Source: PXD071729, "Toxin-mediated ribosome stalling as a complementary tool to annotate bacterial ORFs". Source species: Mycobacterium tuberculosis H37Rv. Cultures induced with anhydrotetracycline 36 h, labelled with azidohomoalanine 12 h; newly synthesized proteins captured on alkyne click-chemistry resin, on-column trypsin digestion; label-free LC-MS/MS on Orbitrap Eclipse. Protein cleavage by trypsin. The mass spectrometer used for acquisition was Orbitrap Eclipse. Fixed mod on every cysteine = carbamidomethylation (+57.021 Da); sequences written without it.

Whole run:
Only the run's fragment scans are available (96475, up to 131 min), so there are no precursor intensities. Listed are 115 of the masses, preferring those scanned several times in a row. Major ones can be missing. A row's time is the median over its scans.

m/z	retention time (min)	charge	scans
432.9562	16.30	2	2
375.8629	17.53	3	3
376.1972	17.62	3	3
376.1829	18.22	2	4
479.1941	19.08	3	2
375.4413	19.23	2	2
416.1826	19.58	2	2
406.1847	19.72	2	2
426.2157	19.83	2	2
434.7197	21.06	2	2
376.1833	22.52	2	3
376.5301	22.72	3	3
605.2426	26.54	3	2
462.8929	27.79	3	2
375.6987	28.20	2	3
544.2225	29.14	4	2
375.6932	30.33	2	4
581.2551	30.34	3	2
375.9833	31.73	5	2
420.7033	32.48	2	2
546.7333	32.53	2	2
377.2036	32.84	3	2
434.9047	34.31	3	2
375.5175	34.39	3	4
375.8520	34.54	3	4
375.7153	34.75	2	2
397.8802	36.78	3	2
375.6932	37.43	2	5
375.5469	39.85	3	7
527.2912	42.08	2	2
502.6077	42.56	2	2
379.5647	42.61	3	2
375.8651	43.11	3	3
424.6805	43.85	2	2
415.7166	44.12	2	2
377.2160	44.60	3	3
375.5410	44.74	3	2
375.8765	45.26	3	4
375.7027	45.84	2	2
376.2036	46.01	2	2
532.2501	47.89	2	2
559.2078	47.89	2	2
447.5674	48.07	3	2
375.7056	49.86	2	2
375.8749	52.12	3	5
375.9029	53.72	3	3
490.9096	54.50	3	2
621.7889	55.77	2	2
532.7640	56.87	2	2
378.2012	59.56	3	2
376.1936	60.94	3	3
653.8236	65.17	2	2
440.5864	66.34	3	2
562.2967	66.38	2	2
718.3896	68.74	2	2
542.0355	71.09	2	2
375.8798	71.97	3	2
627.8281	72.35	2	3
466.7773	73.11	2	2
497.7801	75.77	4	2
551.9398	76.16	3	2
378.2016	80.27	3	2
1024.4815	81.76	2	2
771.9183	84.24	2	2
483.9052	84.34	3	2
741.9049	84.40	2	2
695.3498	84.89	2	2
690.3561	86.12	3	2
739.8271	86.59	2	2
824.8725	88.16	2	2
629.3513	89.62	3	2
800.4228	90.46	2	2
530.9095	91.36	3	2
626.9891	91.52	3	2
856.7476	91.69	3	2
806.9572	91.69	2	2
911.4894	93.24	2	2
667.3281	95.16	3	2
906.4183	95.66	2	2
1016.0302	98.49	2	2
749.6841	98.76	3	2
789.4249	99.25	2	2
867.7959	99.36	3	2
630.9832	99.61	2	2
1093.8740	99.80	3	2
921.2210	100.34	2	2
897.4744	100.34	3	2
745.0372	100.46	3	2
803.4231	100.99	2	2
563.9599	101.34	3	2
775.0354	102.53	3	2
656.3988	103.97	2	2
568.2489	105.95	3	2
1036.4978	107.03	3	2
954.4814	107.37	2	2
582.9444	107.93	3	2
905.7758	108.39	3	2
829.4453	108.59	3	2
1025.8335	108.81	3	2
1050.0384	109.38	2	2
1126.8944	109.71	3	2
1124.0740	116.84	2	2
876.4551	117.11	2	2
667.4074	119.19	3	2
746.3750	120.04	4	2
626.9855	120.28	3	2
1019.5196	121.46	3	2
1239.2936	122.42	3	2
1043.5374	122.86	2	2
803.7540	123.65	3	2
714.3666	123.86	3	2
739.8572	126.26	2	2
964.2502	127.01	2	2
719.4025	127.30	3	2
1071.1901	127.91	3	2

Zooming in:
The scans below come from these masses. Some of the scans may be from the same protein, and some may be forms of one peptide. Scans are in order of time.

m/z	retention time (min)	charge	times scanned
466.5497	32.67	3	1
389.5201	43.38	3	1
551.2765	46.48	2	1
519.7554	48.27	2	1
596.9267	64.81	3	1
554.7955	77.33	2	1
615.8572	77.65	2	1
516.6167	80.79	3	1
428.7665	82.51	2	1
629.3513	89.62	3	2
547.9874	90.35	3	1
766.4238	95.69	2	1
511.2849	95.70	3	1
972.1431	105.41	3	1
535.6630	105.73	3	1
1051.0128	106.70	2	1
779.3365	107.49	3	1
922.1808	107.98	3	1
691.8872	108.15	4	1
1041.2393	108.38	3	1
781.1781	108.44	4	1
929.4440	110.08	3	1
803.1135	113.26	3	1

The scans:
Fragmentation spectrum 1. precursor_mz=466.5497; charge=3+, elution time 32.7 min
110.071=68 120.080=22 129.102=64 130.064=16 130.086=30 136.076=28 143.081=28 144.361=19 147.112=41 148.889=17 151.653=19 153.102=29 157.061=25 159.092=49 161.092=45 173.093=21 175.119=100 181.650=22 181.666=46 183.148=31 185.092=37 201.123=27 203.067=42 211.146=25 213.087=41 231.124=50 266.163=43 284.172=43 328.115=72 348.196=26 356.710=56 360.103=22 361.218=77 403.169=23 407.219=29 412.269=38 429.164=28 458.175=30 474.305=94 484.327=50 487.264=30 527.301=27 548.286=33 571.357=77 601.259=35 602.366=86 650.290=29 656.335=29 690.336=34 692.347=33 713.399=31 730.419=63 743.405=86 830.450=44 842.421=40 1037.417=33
Explained peaks:
147.112 → y1 +K
284.172 → y2 +H
412.269 → y3 +K
527.301 → y4 +D
656.335 → y5 +E
842.421 → y6 +W
601.259 → y9++ +DDE
129.102 → y1-H2O
130.086 → y1-NH3
266.163 → y2-H2O
110.071 → imm H
159.092 → imm W
Plausible peptides:
1) VPDDEWEDKHK: 99%
Protein: DNA polymerase III subunit alpha (dnaE1, P9WNT7)
Probable co-eluting peptide: SDQQLSVR (2+, m/z 466.74): y1 175.119, b2 203.067, y3 361.218, y4 474.305, y5 602.366, y6 730.419

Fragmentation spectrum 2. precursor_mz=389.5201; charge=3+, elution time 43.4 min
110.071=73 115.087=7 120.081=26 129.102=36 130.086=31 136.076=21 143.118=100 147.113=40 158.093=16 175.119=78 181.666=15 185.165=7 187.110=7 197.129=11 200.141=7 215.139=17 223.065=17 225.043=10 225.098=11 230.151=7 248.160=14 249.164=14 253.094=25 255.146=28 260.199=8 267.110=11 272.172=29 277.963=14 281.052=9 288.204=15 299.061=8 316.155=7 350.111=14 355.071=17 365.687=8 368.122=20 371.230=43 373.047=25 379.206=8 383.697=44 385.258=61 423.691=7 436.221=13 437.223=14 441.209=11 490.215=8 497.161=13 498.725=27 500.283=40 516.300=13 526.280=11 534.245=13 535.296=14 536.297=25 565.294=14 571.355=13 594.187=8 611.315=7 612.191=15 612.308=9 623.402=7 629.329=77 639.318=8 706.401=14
Explained peaks:
175.119 → y1 +R
272.172 → y2 +P
385.258 → y3 +L
500.283 → y4 +D
629.329 → y5 +E
383.697 → y6++ +H
441.209 → y7++ +D
498.725 → y8++ +D
158.093 → y1-NH3
255.146 → y2-NH3
611.315 → y5-H2O
612.308 → y5-NH3
490.215 → y8-NH3++
143.118 → a2
225.098 → int(DH-CO)
253.094 → int(DH)
267.110 → int(HE)
368.122 → int(DDH)
497.161 → int(DDHE)
110.071 → imm H
Plausible peptides:
1) GLDDHEDLPR: 99%
Protein: Uncharacterized protein Rv2915c (Rv2915c, P9WL23)

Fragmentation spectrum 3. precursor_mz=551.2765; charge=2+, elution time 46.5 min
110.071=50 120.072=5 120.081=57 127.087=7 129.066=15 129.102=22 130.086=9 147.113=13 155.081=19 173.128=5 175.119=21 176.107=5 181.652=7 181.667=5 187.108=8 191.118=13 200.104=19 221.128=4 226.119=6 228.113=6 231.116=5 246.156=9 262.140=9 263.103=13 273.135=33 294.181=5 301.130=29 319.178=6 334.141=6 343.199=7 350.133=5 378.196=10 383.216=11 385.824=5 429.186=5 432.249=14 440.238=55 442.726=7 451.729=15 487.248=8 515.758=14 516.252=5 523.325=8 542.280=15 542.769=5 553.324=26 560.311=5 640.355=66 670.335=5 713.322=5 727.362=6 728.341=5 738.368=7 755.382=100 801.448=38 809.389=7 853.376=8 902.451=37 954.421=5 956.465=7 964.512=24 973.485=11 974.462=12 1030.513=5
Explained peaks:
175.119 → y1 +R
246.156 → y2 +A
383.216 → y3 +H
440.238 → y4 +G
553.324 → y5 +L
640.355 → y6 +S
755.382 → y7 +D
378.196 → y7++
902.451 → y8 +F
451.729 → y8++
973.485 → y9 +A
487.248 → y9++
1030.513 → y10 +G
515.758 → y10++
129.066 → b2 +AG
200.104 → b3 +A
442.726 → y8-H2O++
956.465 → y9-NH3
542.769 → p-NH3++
263.103 → int(FD)
334.141 → int(AFD)
350.133 → int(FDS)
110.071 → imm H
120.081 → imm F
Plausible peptides:
1) AGAFDSLGHAR: 99%
Protein: DNA polymerase III subunit alpha (dnaE1, P9WNT7)
Probable co-eluting peptide: HYGALQGLDK (2+, m/z 551.29): y1 147.113, y2 262.140, b2 301.130, b4 429.186, y4 432.249, b6 670.335, y8 801.448, y9 964.512

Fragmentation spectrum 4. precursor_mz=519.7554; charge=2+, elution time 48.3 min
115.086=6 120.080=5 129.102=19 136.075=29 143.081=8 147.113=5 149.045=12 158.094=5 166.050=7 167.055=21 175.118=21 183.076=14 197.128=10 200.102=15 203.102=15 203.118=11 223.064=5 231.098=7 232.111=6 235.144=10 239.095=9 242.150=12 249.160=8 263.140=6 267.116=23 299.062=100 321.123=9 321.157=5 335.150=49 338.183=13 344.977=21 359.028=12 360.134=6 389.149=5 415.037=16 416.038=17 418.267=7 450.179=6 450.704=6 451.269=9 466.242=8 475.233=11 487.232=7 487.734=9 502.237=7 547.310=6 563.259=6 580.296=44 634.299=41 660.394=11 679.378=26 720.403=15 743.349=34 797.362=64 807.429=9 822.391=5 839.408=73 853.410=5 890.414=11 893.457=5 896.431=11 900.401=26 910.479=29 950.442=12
Explained peaks:
175.118 → y1 +R
335.150 → y2 +C
450.179 → y3 +D
634.299 → y5 +LA
797.362 → y6 +Y
896.431 → y7 +V
143.081 → b2 +AA
242.150 → b3 +V
158.094 → y1-NH3
950.442 → y8-NH3
475.233 → y8-H2O++
115.086 → a2
136.075 → imm Y
Plausible peptides:
1) AAVYLADCR: 90%
Protein: DNA polymerase III subunit alpha (dnaE1, P9WNT7)
Probable co-eluting peptide: AQCVELYR (2+, m/z 519.76): b2 200.102, y2 338.183, b3 360.134, y3 451.269, y5 679.378, y6 839.408

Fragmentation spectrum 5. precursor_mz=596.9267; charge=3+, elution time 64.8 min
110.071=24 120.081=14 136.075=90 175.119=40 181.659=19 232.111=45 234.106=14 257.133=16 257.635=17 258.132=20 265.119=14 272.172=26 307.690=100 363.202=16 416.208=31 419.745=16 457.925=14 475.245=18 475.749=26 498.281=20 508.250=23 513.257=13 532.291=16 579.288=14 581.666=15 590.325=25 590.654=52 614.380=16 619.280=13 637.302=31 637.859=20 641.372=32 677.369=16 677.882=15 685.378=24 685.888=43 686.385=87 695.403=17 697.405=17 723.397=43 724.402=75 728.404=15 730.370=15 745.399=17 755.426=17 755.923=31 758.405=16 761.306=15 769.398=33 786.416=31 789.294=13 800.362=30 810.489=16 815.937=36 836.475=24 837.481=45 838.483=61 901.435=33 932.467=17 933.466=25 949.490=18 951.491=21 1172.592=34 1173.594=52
Explained peaks:
175.119 → y1 +R
508.250 → y4 +EFG
637.302 → y5 +E
800.362 → y6 +Y
789.294 → b6
619.280 → y5-H2O
232.111 → a2
761.306 → a6
110.071 → imm H
120.081 → imm F
136.075 → imm Y
Plausible peptides:
1) MQNHDYVTYEEFGR: 90%
Protein: Conserved protein (Rv1780, O53931)
Probable co-eluting peptide: CVRPPILYGDVSRPR (3+, m/z 595.66): y2 272.172, b3 416.208, b4 513.257, b6 723.397, y7 786.416, y8 949.490

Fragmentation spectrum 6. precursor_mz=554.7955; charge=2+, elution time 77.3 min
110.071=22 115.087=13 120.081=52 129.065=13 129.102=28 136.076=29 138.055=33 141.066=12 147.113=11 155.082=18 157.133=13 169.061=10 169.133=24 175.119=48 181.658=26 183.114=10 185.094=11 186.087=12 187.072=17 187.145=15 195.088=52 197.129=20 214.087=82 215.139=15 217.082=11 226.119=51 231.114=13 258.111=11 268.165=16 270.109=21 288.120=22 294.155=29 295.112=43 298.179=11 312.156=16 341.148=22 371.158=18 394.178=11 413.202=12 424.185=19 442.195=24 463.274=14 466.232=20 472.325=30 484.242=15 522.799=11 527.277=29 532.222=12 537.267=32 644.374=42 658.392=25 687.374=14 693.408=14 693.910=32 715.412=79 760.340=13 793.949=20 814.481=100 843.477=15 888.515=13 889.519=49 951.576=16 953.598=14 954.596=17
Explained peaks:
175.119 → y1 +R
472.325 → y4 +IAL
644.374 → y6 +GD
715.412 → y7 +A
814.481 → y8 +V
295.112 → b2 +FM[+15.9949]
394.178 → b3 +V
231.114 → b2-CH4SO
522.799 → p-CH4SO++
120.081 → imm F
Plausible peptides:
1) FM[+15.9949]VAGDIALR: 99%
Protein: Conserved protein (Rv1780, O53931)

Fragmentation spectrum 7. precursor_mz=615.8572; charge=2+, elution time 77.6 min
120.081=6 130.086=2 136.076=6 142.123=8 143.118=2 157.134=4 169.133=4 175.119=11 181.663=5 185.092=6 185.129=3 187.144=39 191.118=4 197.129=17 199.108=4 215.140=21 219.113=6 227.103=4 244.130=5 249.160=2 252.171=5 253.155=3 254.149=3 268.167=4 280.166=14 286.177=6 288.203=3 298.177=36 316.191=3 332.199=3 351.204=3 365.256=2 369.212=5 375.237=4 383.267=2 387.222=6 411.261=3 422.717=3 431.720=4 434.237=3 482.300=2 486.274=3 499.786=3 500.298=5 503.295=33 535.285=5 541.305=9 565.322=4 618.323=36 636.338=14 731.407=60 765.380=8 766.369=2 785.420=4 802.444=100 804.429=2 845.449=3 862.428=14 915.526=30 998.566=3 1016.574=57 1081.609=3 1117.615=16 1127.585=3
Explained peaks:
175.119 → y1 +R
288.203 → y2 +L
375.237 → y3 +S
503.295 → y4 +Q
618.323 → y5 +D
731.407 → y6 +L
802.444 → y7 +A
915.526 → y8 +L
1016.574 → y9 +T
1117.615 → y10 +T
215.140 → b2 +IT
316.191 → b3 +T
486.274 → y4-NH3
785.420 → y7-NH3
998.566 → y9-H2O
499.786 → y9-H2O++
197.129 → b2-H2O
298.177 → b3-H2O
411.261 → b4-H2O
482.300 → b5-H2O
187.144 → a2
157.134 → int(LA-CO)
185.129 → int(LA)
268.167 → int(TLA-H2O)
286.177 → int(TLA)
387.222 → int(TTLA)
Plausible peptides:
1) ITTLALDQSLR: 99%
Protein: DNA polymerase III subunit alpha (dnaE1, P9WNT7)
Probable co-eluting peptide: FALYSVSDTPETTTASR (3+, m/z 615.97): b2 219.113, b3 332.199, y4 434.237, y5 535.285, y7 765.380, y8 862.428

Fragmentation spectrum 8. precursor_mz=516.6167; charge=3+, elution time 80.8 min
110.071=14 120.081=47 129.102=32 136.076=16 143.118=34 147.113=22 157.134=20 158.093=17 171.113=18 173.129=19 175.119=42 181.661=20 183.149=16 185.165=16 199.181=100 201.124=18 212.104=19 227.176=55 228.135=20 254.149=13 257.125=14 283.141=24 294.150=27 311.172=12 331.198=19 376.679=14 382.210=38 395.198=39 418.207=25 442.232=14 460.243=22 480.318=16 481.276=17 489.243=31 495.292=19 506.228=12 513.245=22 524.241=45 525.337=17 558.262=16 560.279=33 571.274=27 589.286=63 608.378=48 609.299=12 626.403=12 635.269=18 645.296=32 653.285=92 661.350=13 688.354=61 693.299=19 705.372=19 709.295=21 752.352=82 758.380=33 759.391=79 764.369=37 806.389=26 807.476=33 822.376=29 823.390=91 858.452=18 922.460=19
Explained peaks:
147.113 → y1 +K
294.150 → y2 +M[+15.9949]
395.198 → y3 +T
524.241 → y4 +E
653.285 → y5 +E
752.352 → y6 +V
376.679 → y6++
823.390 → y7 +A
922.460 → y8 +V
227.176 → b2 +LL
525.337 → b6
129.102 → y1-H2O
331.198 → y3-CH4SO
460.243 → y4-CH4SO
506.228 → y4-H2O
589.286 → y5-CH4SO
635.269 → y5-H2O
688.354 → y6-CH4SO
759.391 → y7-CH4SO
608.378 → b7-H2O
199.181 → a2
228.135 → int(VGA)
Plausible peptides:
1) LLVGAATVAVEETM[+15.9949]K: 99%
Protein: Uncharacterized protein Rv1109c (Rv1109c, P9WM59)

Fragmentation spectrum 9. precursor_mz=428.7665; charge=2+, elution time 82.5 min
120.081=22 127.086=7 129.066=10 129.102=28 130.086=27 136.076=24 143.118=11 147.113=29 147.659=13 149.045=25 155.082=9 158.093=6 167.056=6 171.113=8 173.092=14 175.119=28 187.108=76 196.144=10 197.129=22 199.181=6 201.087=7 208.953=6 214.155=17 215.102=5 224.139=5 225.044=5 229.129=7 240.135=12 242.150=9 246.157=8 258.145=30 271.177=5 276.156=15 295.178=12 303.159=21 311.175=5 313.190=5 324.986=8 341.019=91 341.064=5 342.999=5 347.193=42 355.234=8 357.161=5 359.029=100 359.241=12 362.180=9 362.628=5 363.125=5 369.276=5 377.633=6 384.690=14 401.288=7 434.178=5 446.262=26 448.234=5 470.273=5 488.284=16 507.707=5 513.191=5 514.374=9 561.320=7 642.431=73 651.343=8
Explained peaks:
175.119 → y1 +R
401.288 → y3 +LL
514.374 → y4 +L
642.431 → y6 +GA
215.102 → b2 +DV
158.093 → y1-NH3
271.177 → y2-NH3
187.108 → a2
242.150 → int(GAL)
355.234 → int(GALL)
Plausible peptides:
1) DVGALLLR: 95%
Protein: Uncharacterized protein Rv2915c (Rv2915c, P9WL23)

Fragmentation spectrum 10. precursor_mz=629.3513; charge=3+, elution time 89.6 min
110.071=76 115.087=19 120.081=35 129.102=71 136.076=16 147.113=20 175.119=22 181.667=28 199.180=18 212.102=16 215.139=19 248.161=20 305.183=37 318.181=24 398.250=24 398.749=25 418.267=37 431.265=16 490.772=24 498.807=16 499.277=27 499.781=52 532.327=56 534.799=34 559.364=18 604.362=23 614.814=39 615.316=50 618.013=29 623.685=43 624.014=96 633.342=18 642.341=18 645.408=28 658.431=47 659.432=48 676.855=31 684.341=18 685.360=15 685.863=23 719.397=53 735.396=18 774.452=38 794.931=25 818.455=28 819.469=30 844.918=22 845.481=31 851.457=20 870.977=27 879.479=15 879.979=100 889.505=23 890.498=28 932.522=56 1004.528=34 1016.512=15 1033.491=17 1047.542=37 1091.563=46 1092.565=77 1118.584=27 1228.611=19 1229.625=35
Explained peaks:
147.113 → y1 +K
248.161 → y2 +T
305.183 → y3 +G
418.267 → y4 +L
604.362 → y6 +SV
719.397 → y7 +D
818.455 → y8 +V
889.505 → y9 +A
1004.528 → y10 +D
1091.563 → y11 +S
1228.611 → y12 +H
614.814 → y12++
879.479 → y17++
559.364 → b5
658.431 → b6 +V
398.250 → b7++ +H
499.277 → b9++ +SD
534.799 → b10++ +A
685.360 → b13++ +VDS
129.102 → y1-H2O
870.977 → y17-NH3++
490.772 → b9-NH3++
633.342 → b12-NH3++
676.855 → b13-NH3++
623.685 → p-NH3+++
318.181 → int(GLF)
431.265 → int(GLFL)
110.071 → imm H
120.081 → imm F
615.316 → y12++ isotope
685.863 → b13++ isotope
Plausible peptides:
1) KGLFLVHSDAVDSVLGTK: 99%
Protein: DNA polymerase III subunit alpha (dnaE1, P9WNT7)

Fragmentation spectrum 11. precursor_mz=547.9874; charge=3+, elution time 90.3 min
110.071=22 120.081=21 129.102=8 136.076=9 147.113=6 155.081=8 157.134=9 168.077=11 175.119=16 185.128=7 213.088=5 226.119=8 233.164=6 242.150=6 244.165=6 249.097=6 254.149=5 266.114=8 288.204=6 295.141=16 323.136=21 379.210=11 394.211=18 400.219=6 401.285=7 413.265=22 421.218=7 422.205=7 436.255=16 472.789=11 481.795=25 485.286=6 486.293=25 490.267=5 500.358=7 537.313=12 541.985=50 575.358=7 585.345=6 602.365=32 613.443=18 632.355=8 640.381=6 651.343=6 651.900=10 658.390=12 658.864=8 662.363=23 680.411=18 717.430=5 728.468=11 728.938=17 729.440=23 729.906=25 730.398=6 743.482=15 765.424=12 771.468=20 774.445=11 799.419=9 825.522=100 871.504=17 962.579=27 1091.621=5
Explained peaks:
175.119 → y1 +R
288.204 → y2 +L
401.285 → y3 +I
500.358 → y4 +V
613.443 → y5 +L
728.468 → y6 +D
825.522 → y7 +P
413.265 → y7++
962.579 → y8 +H
481.795 → y8++
602.365 → y10++ +LQ
651.900 → y11++ +V
680.411 → y12++ +G
728.938 → y13++ +P
486.293 → y13+++
472.789 → y8-H2O++
537.313 → y9-NH3++
168.077 → b2-H2O
266.114 → b3-NH3
323.136 → b4-NH3
421.218 → b5-H2O
422.205 → b5-NH3
662.363 → b7-H2O
799.419 → b8-H2O
400.219 → b8-H2O++
541.985 → p-H2O+++
155.081 → int(GP)
213.088 → int(PD)
242.150 → int(LQ)
254.149 → int(PGV)
379.210 → int(LQH)
632.355 → int(PGVLQH)
110.071 → imm H
729.440 → y13++ isotope
Plausible peptides:
1) QGPGVLQHPDLVILR: 99%
Protein: Uncharacterized protein Rv2915c (Rv2915c, P9WL23)

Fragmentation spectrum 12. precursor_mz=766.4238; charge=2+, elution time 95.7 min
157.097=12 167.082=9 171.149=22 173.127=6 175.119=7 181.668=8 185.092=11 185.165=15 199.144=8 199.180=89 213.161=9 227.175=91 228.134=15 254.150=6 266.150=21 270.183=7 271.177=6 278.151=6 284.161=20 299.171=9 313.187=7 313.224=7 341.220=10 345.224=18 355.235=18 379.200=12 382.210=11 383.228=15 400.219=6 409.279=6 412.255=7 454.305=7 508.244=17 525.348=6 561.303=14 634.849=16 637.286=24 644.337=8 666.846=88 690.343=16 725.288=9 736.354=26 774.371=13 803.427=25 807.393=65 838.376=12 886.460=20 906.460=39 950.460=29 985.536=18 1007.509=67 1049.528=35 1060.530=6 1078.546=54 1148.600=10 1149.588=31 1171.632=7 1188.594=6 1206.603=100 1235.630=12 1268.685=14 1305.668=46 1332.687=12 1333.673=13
Against scan 8, this peptide measures about 16.00 Da lighter. The peaks in common include that scan's b2. Moved by the same mass: scan 8's y2 to 278.151, y3 to 379.200, y4 to 508.244, y5 to 637.286, y6 to 736.354.
Explained peaks:
278.151 → y2 +MK
379.200 → y3 +T
508.244 → y4 +E
637.286 → y5 +E
736.354 → y6 +V
807.393 → y7 +A
906.460 → y8 +V
1007.509 → y9 +T
1078.546 → y10 +A
1149.588 → y11 +A
1206.603 → y12 +G
1305.668 → y13 +V
227.175 → b2 +LL
454.305 → b5 +VGA
1060.530 → y10-H2O
1188.594 → y12-H2O
644.337 → y13-H2O++
199.180 → a2
157.097 → int(VG)
185.165 → int(LV-CO)
213.161 → int(LV)
228.134 → int(VGA)
270.183 → int(LVG)
299.171 → int(VGAA)
341.220 → int(LVGA)
Plausible peptides:
1) LLVGAATVAVEETMK: 99%
Protein: Uncharacterized protein Rv1109c (Rv1109c, P9WM59)
Probable co-eluting peptide: VVPSVVM[+15.9949]LETDLGR (2+, m/z 765.91): y1 175.119, b2 199.144, y3 345.224, b4 383.228, y5 561.303, y6 690.343, y7 803.427, y8 950.460, y9 1049.528, y10 1148.600, y11 1235.630, y12 1332.687

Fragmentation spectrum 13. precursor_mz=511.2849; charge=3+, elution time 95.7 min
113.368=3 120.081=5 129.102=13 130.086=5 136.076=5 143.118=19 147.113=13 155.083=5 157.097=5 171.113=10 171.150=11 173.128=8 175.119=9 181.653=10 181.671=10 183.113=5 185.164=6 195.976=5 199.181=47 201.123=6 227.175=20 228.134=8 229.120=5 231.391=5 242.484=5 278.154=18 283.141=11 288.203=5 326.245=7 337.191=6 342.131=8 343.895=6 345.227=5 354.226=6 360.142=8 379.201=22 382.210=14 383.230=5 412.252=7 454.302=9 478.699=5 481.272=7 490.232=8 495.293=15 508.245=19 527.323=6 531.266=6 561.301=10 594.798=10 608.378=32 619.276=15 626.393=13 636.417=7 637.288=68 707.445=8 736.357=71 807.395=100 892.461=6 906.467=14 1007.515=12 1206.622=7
Same neutral mass as scan 12, at another charge and at about the same time. Recurring here: that scan's y3, y4, y5, y6, y7, y8, y9 and y12.
Explained peaks:
147.113 → y1 +K
278.154 → y2 +M
379.201 → y3 +T
508.245 → y4 +E
637.288 → y5 +E
736.357 → y6 +V
807.395 → y7 +A
906.467 → y8 +V
1007.515 → y9 +T
1206.622 → y12 +GAA
227.175 → b2 +LL
326.245 → b3 +V
454.302 → b5 +GA
626.393 → b7 +AT
129.102 → y1-H2O
130.086 → y1-NH3
490.232 → y4-H2O
619.276 → y5-H2O
531.266 → y10-NH3++
594.798 → y12-H2O++
608.378 → b7-H2O
707.445 → b8-H2O
199.181 → a2
143.118 → int(VA-CO)
157.097 → int(VG)
171.113 → int(VA)
173.128 → int(TV-CO)
183.113 → int(TV-H2O)
201.123 → int(TV)
228.134 → int(VGA)
229.120 → int(VE)
342.131 → int(EET-H2O)
360.142 → int(EET)
Plausible peptides:
1) LLVGAATVAVEETMK: 99%
Protein: Uncharacterized protein Rv1109c (Rv1109c, P9WM59)

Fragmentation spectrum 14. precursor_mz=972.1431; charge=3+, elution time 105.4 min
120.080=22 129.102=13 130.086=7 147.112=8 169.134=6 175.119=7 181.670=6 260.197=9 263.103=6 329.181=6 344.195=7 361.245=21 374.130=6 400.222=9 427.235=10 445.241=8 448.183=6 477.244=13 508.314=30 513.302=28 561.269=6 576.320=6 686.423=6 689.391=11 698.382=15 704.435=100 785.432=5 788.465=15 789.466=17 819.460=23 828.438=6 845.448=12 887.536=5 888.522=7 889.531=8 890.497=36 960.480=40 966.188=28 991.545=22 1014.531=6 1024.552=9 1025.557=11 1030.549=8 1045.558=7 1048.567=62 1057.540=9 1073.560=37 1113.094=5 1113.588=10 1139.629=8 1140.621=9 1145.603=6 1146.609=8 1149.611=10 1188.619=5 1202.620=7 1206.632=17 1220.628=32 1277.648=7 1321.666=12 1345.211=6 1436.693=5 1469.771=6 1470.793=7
Explained peaks:
147.112 → y1 +K
260.197 → y2 +I
361.245 → y3 +T
508.314 → y4 +F
704.435 → y6 +PV
819.460 → y7 +D
890.497 → y8 +A
991.545 → y9 +T
1048.567 → y10 +G
1149.611 → y11 +T
1206.632 → y12 +G
1321.666 → y13 +D
1436.693 → y14 +D
329.181 → b3 +KAE
400.222 → b4 +A
513.302 → b5 +L
698.382 → b7 +GQ
845.448 → b8 +F
960.480 → b9 +D
1073.560 → b10 +L
1220.628 → b11 +F
1277.648 → b12 +G
129.102 → y1-H2O
130.086 → y1-NH3
686.423 → y6-H2O
1030.549 → y10-H2O
1188.619 → y12-H2O
1202.620 → b11-H2O
263.103 → int(FD)
344.195 → int(PVF)
374.130 → int(GSND)
445.241 → int(PVFT)
448.183 → int(GQFD)
120.080 → imm F
Plausible peptides:
1) KAEALGQFDLFGSNDDGTGTADPVFTIK: 99%
Protein: DNA polymerase III subunit alpha (dnaE1, P9WNT7)

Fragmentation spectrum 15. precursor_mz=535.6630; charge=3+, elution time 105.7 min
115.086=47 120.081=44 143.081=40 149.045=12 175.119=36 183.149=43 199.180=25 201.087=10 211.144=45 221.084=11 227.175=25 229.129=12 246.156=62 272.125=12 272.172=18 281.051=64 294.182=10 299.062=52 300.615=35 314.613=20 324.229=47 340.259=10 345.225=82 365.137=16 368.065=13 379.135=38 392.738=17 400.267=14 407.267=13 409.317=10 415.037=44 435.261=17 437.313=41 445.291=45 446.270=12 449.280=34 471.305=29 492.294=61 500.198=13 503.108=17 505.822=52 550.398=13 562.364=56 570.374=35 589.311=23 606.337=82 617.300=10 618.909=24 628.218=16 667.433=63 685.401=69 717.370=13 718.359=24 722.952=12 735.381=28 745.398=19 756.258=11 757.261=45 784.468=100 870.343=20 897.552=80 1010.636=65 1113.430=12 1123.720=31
Explained peaks:
175.119 → y1 +R
272.172 → y2 +P
400.267 → y3 +K
471.305 → y4 +A
570.374 → y5 +V
685.401 → y6 +D
784.468 → y7 +V
392.738 → y7++
897.552 → y8 +I
449.280 → y8++
1010.636 → y9 +L
505.822 → y9++
1123.720 → y10 +L
562.364 → y10++
618.909 → y11++ +L
667.433 → y12++ +P
445.291 → y12+++
143.081 → b2 +AA
272.125 → b3 +E
722.952 → y13-H2O++
115.086 → a2
324.229 → int(PLL)
340.259 → int(LLL)
437.313 → int(PLLL)
550.398 → int(PLLLI)
Plausible peptides:
1) AAEPLLLIVDVAKPR: 99%
Protein: Conserved protein (Rv1780, O53931)

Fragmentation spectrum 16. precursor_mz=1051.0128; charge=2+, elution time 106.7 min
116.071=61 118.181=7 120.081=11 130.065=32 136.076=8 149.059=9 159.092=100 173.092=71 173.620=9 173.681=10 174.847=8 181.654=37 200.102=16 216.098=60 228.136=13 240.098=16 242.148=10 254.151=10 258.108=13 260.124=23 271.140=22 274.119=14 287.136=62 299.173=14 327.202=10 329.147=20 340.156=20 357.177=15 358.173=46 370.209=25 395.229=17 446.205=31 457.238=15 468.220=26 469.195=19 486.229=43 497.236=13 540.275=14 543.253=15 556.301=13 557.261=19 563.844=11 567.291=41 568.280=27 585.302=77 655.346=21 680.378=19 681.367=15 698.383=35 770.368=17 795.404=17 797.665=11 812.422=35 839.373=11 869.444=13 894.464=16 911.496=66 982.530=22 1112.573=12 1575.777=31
Explained peaks:
116.071 → y1 +P
173.092 → y2 +G
260.124 → y3 +S
446.205 → y4 +W
216.098 → b2 +SQ
287.136 → b3 +A
358.173 → b4 +A
486.229 → b5 +Q
585.302 → b6 +V
698.383 → b7 +I
812.422 → b8 +N
911.496 → b9 +V
982.530 → b10 +A
468.220 → b5-H2O
567.291 → b6-H2O
680.378 → b7-H2O
795.404 → b8-NH3
894.464 → b9-NH3
200.102 → int(QA)
228.136 → int(QV)
240.098 → int(EQ-H2O)
242.148 → int(QL)
258.108 → int(EQ)
271.140 → int(QAA)
274.119 → int(WS)
299.173 → int(AQV)
327.202 → int(VIN)
329.147 → int(AEQ)
357.177 → int(QLD)
370.209 → int(AAQV)
159.092 → imm W
Plausible peptides:
1) SQAAQVINVAEQLDSTWSGP: 99%
Protein: Conserved protein (Rv1780, O53931)

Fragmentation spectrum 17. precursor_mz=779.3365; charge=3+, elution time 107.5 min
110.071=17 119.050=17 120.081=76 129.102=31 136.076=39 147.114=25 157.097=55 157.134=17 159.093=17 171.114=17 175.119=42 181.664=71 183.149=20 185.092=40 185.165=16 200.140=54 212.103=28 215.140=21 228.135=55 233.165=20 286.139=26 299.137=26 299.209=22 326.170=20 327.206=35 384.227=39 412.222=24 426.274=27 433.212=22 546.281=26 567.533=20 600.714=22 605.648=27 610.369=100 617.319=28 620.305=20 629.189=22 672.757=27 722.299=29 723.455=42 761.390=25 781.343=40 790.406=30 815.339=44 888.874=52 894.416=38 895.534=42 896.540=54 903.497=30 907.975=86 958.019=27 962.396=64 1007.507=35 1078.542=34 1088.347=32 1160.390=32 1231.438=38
Explained peaks: none
Plausible peptides: unknown

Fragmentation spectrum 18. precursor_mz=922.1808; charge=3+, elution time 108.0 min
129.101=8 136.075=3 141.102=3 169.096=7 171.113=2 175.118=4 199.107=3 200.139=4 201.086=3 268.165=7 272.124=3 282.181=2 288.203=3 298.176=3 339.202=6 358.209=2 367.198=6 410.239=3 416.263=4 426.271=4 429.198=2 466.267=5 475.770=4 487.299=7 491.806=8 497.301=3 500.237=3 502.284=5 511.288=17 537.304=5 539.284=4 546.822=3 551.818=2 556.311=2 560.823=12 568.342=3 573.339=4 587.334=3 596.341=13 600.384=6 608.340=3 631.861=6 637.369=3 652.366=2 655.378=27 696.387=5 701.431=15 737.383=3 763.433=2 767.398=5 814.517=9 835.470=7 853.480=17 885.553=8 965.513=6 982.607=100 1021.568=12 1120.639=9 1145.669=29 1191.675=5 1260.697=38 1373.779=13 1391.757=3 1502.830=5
Explained peaks:
175.118 → y1 +R
288.203 → y2 +L
416.263 → y3 +Q
487.299 → y4 +A
600.384 → y5 +L
701.431 → y6 +T
814.517 → y7 +L
885.553 → y8 +A
982.607 → y9 +P
491.806 → y9++
1145.669 → y10 +Y
573.339 → y10++
1260.697 → y11 +D
1373.779 → y12 +L
1502.830 → y13 +E
358.209 → b4
556.311 → b6 +PT
655.378 → b7 +V
853.480 → b9 +PT
475.770 → b10++ +P
1021.568 → b11 +A
511.288 → b11++
1120.639 → b12 +V
560.823 → b12++
1191.675 → b13 +A
596.341 → b13++
631.861 → b14++ +A
1391.757 → b15 +E
696.387 → b15++
539.284 → b6-NH3
637.369 → b7-H2O
835.470 → b9-H2O
502.284 → b11-H2O++
551.818 → b12-H2O++
587.334 → b13-H2O++
141.102 → int(PA-CO)
169.096 → int(PA)
171.113 → int(AV)
199.107 → int(PT)
200.139 → int(AK)
201.086 → int(AE)
268.165 → int(PAV)
272.124 → int(AAE)
282.181 → int(PAL)
298.176 → int(PTV)
339.202 → int(PAVA)
367.198 → int(PTPA)
410.239 → int(PAVAA)
426.271 → int(KPTV)
429.198 → int(AELD)
466.267 → int(PTPAV)
537.304 → int(PTPAVA)
136.075 → imm Y
Plausible peptides:
1) SAAKPTVPTPAVAAELDYPALTLAQLR: 99%
Protein: Uncharacterized protein Rv1109c (Rv1109c, P9WM59)

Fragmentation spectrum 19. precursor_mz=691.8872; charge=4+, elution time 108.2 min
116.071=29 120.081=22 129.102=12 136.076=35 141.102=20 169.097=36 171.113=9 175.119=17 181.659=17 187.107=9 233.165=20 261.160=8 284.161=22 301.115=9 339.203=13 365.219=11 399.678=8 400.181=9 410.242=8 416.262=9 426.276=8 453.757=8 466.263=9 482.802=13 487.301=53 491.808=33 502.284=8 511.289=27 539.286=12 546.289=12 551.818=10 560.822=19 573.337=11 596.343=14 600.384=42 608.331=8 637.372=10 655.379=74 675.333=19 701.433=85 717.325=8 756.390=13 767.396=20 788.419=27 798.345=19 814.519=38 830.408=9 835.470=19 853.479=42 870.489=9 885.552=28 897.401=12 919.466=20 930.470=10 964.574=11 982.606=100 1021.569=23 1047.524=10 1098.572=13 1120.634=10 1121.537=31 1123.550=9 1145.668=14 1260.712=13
Same neutral mass as scan 18, in a different charge state and at about the same time. The peaks in common include scan 18's y6, y7, y8, y9, y9++, y10, y10++ and y11.
Explained peaks:
175.119 → y1 +R
416.262 → y3 +QL
487.301 → y4 +A
600.384 → y5 +L
701.433 → y6 +T
814.519 → y7 +L
885.552 → y8 +A
982.606 → y9 +P
491.808 → y9++
1145.668 → y10 +Y
573.337 → y10++
1260.712 → y11 +D
655.379 → b7
853.479 → b9 +PT
1021.569 → b11 +PA
511.289 → b11++
1120.634 → b12 +V
560.822 → b12++
596.343 → b13++ +A
482.802 → y9-H2O++
539.286 → b6-NH3
637.372 → b7-H2O
835.470 → b9-H2O
502.284 → b11-H2O++
551.818 → b12-H2O++
141.102 → int(PA-CO)
169.097 → int(PA)
171.113 → int(AV)
339.203 → int(PAVA)
410.242 → int(PAVAA)
136.076 → imm Y
Plausible peptides:
1) SAAKPTVPTPAVAAELDYPALTLAQLR: 99%
Protein: Uncharacterized protein Rv1109c (Rv1109c, P9WM59)

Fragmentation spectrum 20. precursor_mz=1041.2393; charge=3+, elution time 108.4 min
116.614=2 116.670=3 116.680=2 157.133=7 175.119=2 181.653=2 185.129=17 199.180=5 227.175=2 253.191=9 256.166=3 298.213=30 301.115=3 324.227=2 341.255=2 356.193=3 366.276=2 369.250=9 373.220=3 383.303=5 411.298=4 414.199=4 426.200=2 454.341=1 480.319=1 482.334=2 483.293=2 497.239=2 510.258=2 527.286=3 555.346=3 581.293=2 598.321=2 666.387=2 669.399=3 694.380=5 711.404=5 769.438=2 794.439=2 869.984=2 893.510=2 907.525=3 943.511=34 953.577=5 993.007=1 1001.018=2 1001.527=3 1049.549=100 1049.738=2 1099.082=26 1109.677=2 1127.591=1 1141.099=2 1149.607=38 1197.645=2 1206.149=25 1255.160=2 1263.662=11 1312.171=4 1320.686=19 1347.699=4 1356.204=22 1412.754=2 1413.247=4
Explained peaks:
175.119 → y1 +R
373.220 → y3 +PT
953.577 → y9
1109.677 → y10 +R
555.346 → y10++
669.399 → y12++ +VE
769.438 → y14++ +AE
869.984 → y16++ +SN
943.511 → y17++ +F
1001.018 → y18++ +D
1049.549 → y19++ +P
1099.082 → y20++ +V
1149.607 → y21++ +T
1206.149 → y22++ +L
1263.662 → y23++ +D
1320.686 → y24++ +N
1356.204 → y25++ +A
1412.754 → y26++ +I
185.129 → b2 +IA
298.213 → b3 +L
411.298 → b4 +I
482.334 → b5 +A
711.404 → b7 +ND
356.193 → y3-NH3
1141.099 → y21-NH3++
1197.645 → y22-NH3++
1255.160 → y23-NH3++
1312.171 → y24-NH3++
1347.699 → y25-NH3++
694.380 → b7-NH3
907.525 → b9-H2O
157.133 → a2
383.303 → a4
454.341 → a5
199.180 → int(LI-CO)
227.175 → int(LI)
301.115 → int(AND)
369.250 → int(ALIA)
414.199 → int(IAND)
1001.527 → y18++ isotope
1413.247 → y26++ isotope
Plausible peptides:
1) IALIANDLTVPDFSNAEVERPLAVSLPTR: 99%
Protein: DNA polymerase III subunit alpha (dnaE1, P9WNT7)

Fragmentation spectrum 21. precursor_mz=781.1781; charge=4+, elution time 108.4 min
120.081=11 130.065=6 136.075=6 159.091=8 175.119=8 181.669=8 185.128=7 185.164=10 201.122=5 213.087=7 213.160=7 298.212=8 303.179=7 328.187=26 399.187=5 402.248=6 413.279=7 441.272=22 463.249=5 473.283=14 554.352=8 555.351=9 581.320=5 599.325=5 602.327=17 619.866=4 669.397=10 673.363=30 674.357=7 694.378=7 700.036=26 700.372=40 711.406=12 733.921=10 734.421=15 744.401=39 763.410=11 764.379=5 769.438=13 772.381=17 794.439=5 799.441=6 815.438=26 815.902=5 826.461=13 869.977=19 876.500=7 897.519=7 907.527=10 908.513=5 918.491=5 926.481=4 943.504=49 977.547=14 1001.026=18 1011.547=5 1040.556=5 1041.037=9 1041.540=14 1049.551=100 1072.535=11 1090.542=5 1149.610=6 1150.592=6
Same neutral mass as scan 20, at another charge and at about the same time. Shared peaks include scan 20's y1, y12++, y14++, y16++, y17++, y18++, y19++ and y21++.
Explained peaks:
175.119 → y1 +R
619.866 → y11++
669.397 → y12++ +V
733.921 → y13++ +E
769.438 → y14++ +A
826.461 → y15++ +N
869.977 → y16++ +S
943.504 → y17++ +F
1001.026 → y18++ +D
1049.551 → y19++ +P
700.036 → y19+++
1149.610 → y21++ +TV
185.128 → b2 +IA
298.212 → b3 +L
711.406 → b7
1041.037 → y19-NH3++
694.378 → b7-NH3
907.527 → b9-H2O
908.513 → b9-NH3
201.122 → int(TV)
213.087 → int(PD)
120.081 → imm F
700.372 → y19+++ isotope
734.421 → y13++ isotope
1041.540 → y19-NH3++ isotope
Plausible peptides:
1) IALIANDLTVPDFSNAEVERPLAVSLPTR: 99%
Protein: DNA polymerase III subunit alpha (dnaE1, P9WNT7)

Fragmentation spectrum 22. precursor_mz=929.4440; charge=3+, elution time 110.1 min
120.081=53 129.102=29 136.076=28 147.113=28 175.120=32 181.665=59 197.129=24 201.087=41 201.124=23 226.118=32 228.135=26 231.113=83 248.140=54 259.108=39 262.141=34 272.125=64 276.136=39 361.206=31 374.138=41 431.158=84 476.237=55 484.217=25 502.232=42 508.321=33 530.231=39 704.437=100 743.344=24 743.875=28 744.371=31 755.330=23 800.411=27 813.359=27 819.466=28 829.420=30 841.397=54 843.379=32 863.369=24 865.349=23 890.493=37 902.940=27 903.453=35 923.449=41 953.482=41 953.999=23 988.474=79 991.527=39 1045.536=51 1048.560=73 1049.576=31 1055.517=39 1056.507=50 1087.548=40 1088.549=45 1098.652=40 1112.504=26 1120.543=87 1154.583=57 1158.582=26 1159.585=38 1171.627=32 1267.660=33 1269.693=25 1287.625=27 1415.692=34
Relative to scan 14, the neutral mass is about 128.10 Da lighter. Shared peaks include scan 14's y1, y4, y6, y7, y8, y9 and y10. Shifted by that mass: that scan's b3 to 201.087 (b2 here), b4 to 272.125 (b3 here).
Explained peaks:
147.113 → y1 +K
508.321 → y4 +FTI
704.437 → y6 +PV
819.466 → y7 +D
890.493 → y8 +A
991.527 → y9 +T
1048.560 → y10 +G
201.087 → b2 +AE
272.125 → b3 +A
129.102 → y1-H2O
923.449 → p-H2O+++
120.081 → imm F
Plausible peptides:
1) AEALGQFDLFGSNDDGTGTADPVFTIK: 90%
Protein: DNA polymerase III subunit alpha (dnaE1, P9WNT7)
Probable co-eluting peptide: QFDGVGNYTFGLAEQAVFHEVDVDK (3+, m/z 929.11): y2 262.141, b2 276.136, y4 476.237, y8 988.474, y9 1087.548, y10 1158.582, y12 1415.692

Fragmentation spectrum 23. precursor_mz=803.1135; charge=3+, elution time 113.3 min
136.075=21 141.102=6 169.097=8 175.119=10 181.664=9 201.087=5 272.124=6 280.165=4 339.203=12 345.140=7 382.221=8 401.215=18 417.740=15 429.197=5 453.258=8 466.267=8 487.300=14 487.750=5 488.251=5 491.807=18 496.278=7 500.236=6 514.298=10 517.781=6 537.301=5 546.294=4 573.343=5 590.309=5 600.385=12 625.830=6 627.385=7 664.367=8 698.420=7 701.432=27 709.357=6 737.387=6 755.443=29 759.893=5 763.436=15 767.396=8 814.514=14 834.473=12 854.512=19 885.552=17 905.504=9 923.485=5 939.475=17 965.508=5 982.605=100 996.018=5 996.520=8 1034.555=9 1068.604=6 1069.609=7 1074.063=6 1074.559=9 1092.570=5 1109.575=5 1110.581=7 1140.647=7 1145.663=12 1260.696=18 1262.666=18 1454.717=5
Relative to scan 19, the neutral mass is about 357.20 Da lighter. Shared peaks include that scan's y6, y7, y8, y9, y9++, y10, y10++ and y11. Moved by the same mass: scan 19's b9 to 496.278 (b5 here), b11 to 664.367 (b7 here), b12 to 763.436 (b8 here).
Explained peaks:
175.119 → y1 +R
487.300 → y4 +AQL
600.385 → y5 +L
701.432 → y6 +T
814.514 → y7 +L
885.552 → y8 +A
982.605 → y9 +P
491.807 → y9++
1145.663 → y10 +Y
573.343 → y10++
1260.696 → y11 +D
496.278 → b5
664.367 → b7 +PA
763.436 → b8 +V
834.473 → b9 +A
905.504 → b10 +A
1034.555 → b11 +E
1262.666 → b13 +LD
280.165 → b3-H2O
141.102 → int(PA-CO)
169.097 → int(PA)
201.087 → int(AE)
272.124 → int(AAE)
339.203 → int(PAVA)
429.197 → int(AELD)
466.267 → int(PTPAV)
537.301 → int(PTPAVA)
136.075 → imm Y
Plausible peptides:
1) PTVPTPAVAAELDYPALTLAQLR: 99%
Protein: Uncharacterized protein Rv1109c (Rv1109c, P9WM59)

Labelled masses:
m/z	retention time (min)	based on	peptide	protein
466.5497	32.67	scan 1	VPDDEWEDKHK	dnaE1
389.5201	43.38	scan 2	GLDDHEDLPR	Rv2915c
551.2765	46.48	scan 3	AGAFDSLGHAR	dnaE1
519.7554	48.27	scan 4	AAVYLADCR	dnaE1
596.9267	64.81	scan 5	MQNHDYVTYEEFGR	Conserved protein (O53931)
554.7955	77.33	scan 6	FM[+15.9949]VAGDIALR	Conserved protein (O53931)
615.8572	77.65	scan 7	ITTLALDQSLR	dnaE1
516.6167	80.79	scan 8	LLVGAATVAVEETM[+15.9949]K	Rv1109c
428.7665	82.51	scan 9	DVGALLLR	Rv2915c
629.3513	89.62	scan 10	KGLFLVHSDAVDSVLGTK	dnaE1
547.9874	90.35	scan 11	QGPGVLQHPDLVILR	Rv2915c
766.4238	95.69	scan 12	LLVGAATVAVEETMK	Rv1109c
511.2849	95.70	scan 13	LLVGAATVAVEETMK	Rv1109c
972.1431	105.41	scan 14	KAEALGQFDLFGSNDDGTGTADPVFTIK	dnaE1
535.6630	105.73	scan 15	AAEPLLLIVDVAKPR	Conserved protein (O53931)
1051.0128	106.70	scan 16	SQAAQVINVAEQLDSTWSGP	Conserved protein (O53931)
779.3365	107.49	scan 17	unassigned	-
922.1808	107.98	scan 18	SAAKPTVPTPAVAAELDYPALTLAQLR	Rv1109c
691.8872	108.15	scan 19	SAAKPTVPTPAVAAELDYPALTLAQLR	Rv1109c
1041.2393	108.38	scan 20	IALIANDLTVPDFSNAEVERPLAVSLPTR	dnaE1
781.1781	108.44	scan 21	IALIANDLTVPDFSNAEVERPLAVSLPTR	dnaE1
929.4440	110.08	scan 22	AEALGQFDLFGSNDDGTGTADPVFTIK	dnaE1
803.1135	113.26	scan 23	PTVPTPAVAAELDYPALTLAQLR	Rv1109c

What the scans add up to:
- Scans 1, 3, 4, 7, 10, 14, 20, 21 and 22: 8 peptides of DNA polymerase III subunit alpha (dnaE1, P9WNT7). These scans cover residues 824-832, 911-978, 1091-1119 and 1152-1162 of its 1184 residues.
- Scans 2, 9 and 11: 3 peptides of Uncharacterized protein Rv2915c (Rv2915c, P9WL23). These scans cover residues 88-95, 105-114 and 350-364 of its 370 residues.
- Scans 5, 6, 15 and 16: 4 peptides of Conserved protein (Rv1780, O53931). These scans cover residues 1-14, 95-104, 109-123 and 168-187 of its 187 residues.
- Scans 8, 12, 13, 18, 19 and 23: 3 peptides of Uncharacterized protein Rv1109c (Rv1109c, P9WM59). These scans cover residues 10-24 and 145-171 of its 212 residues.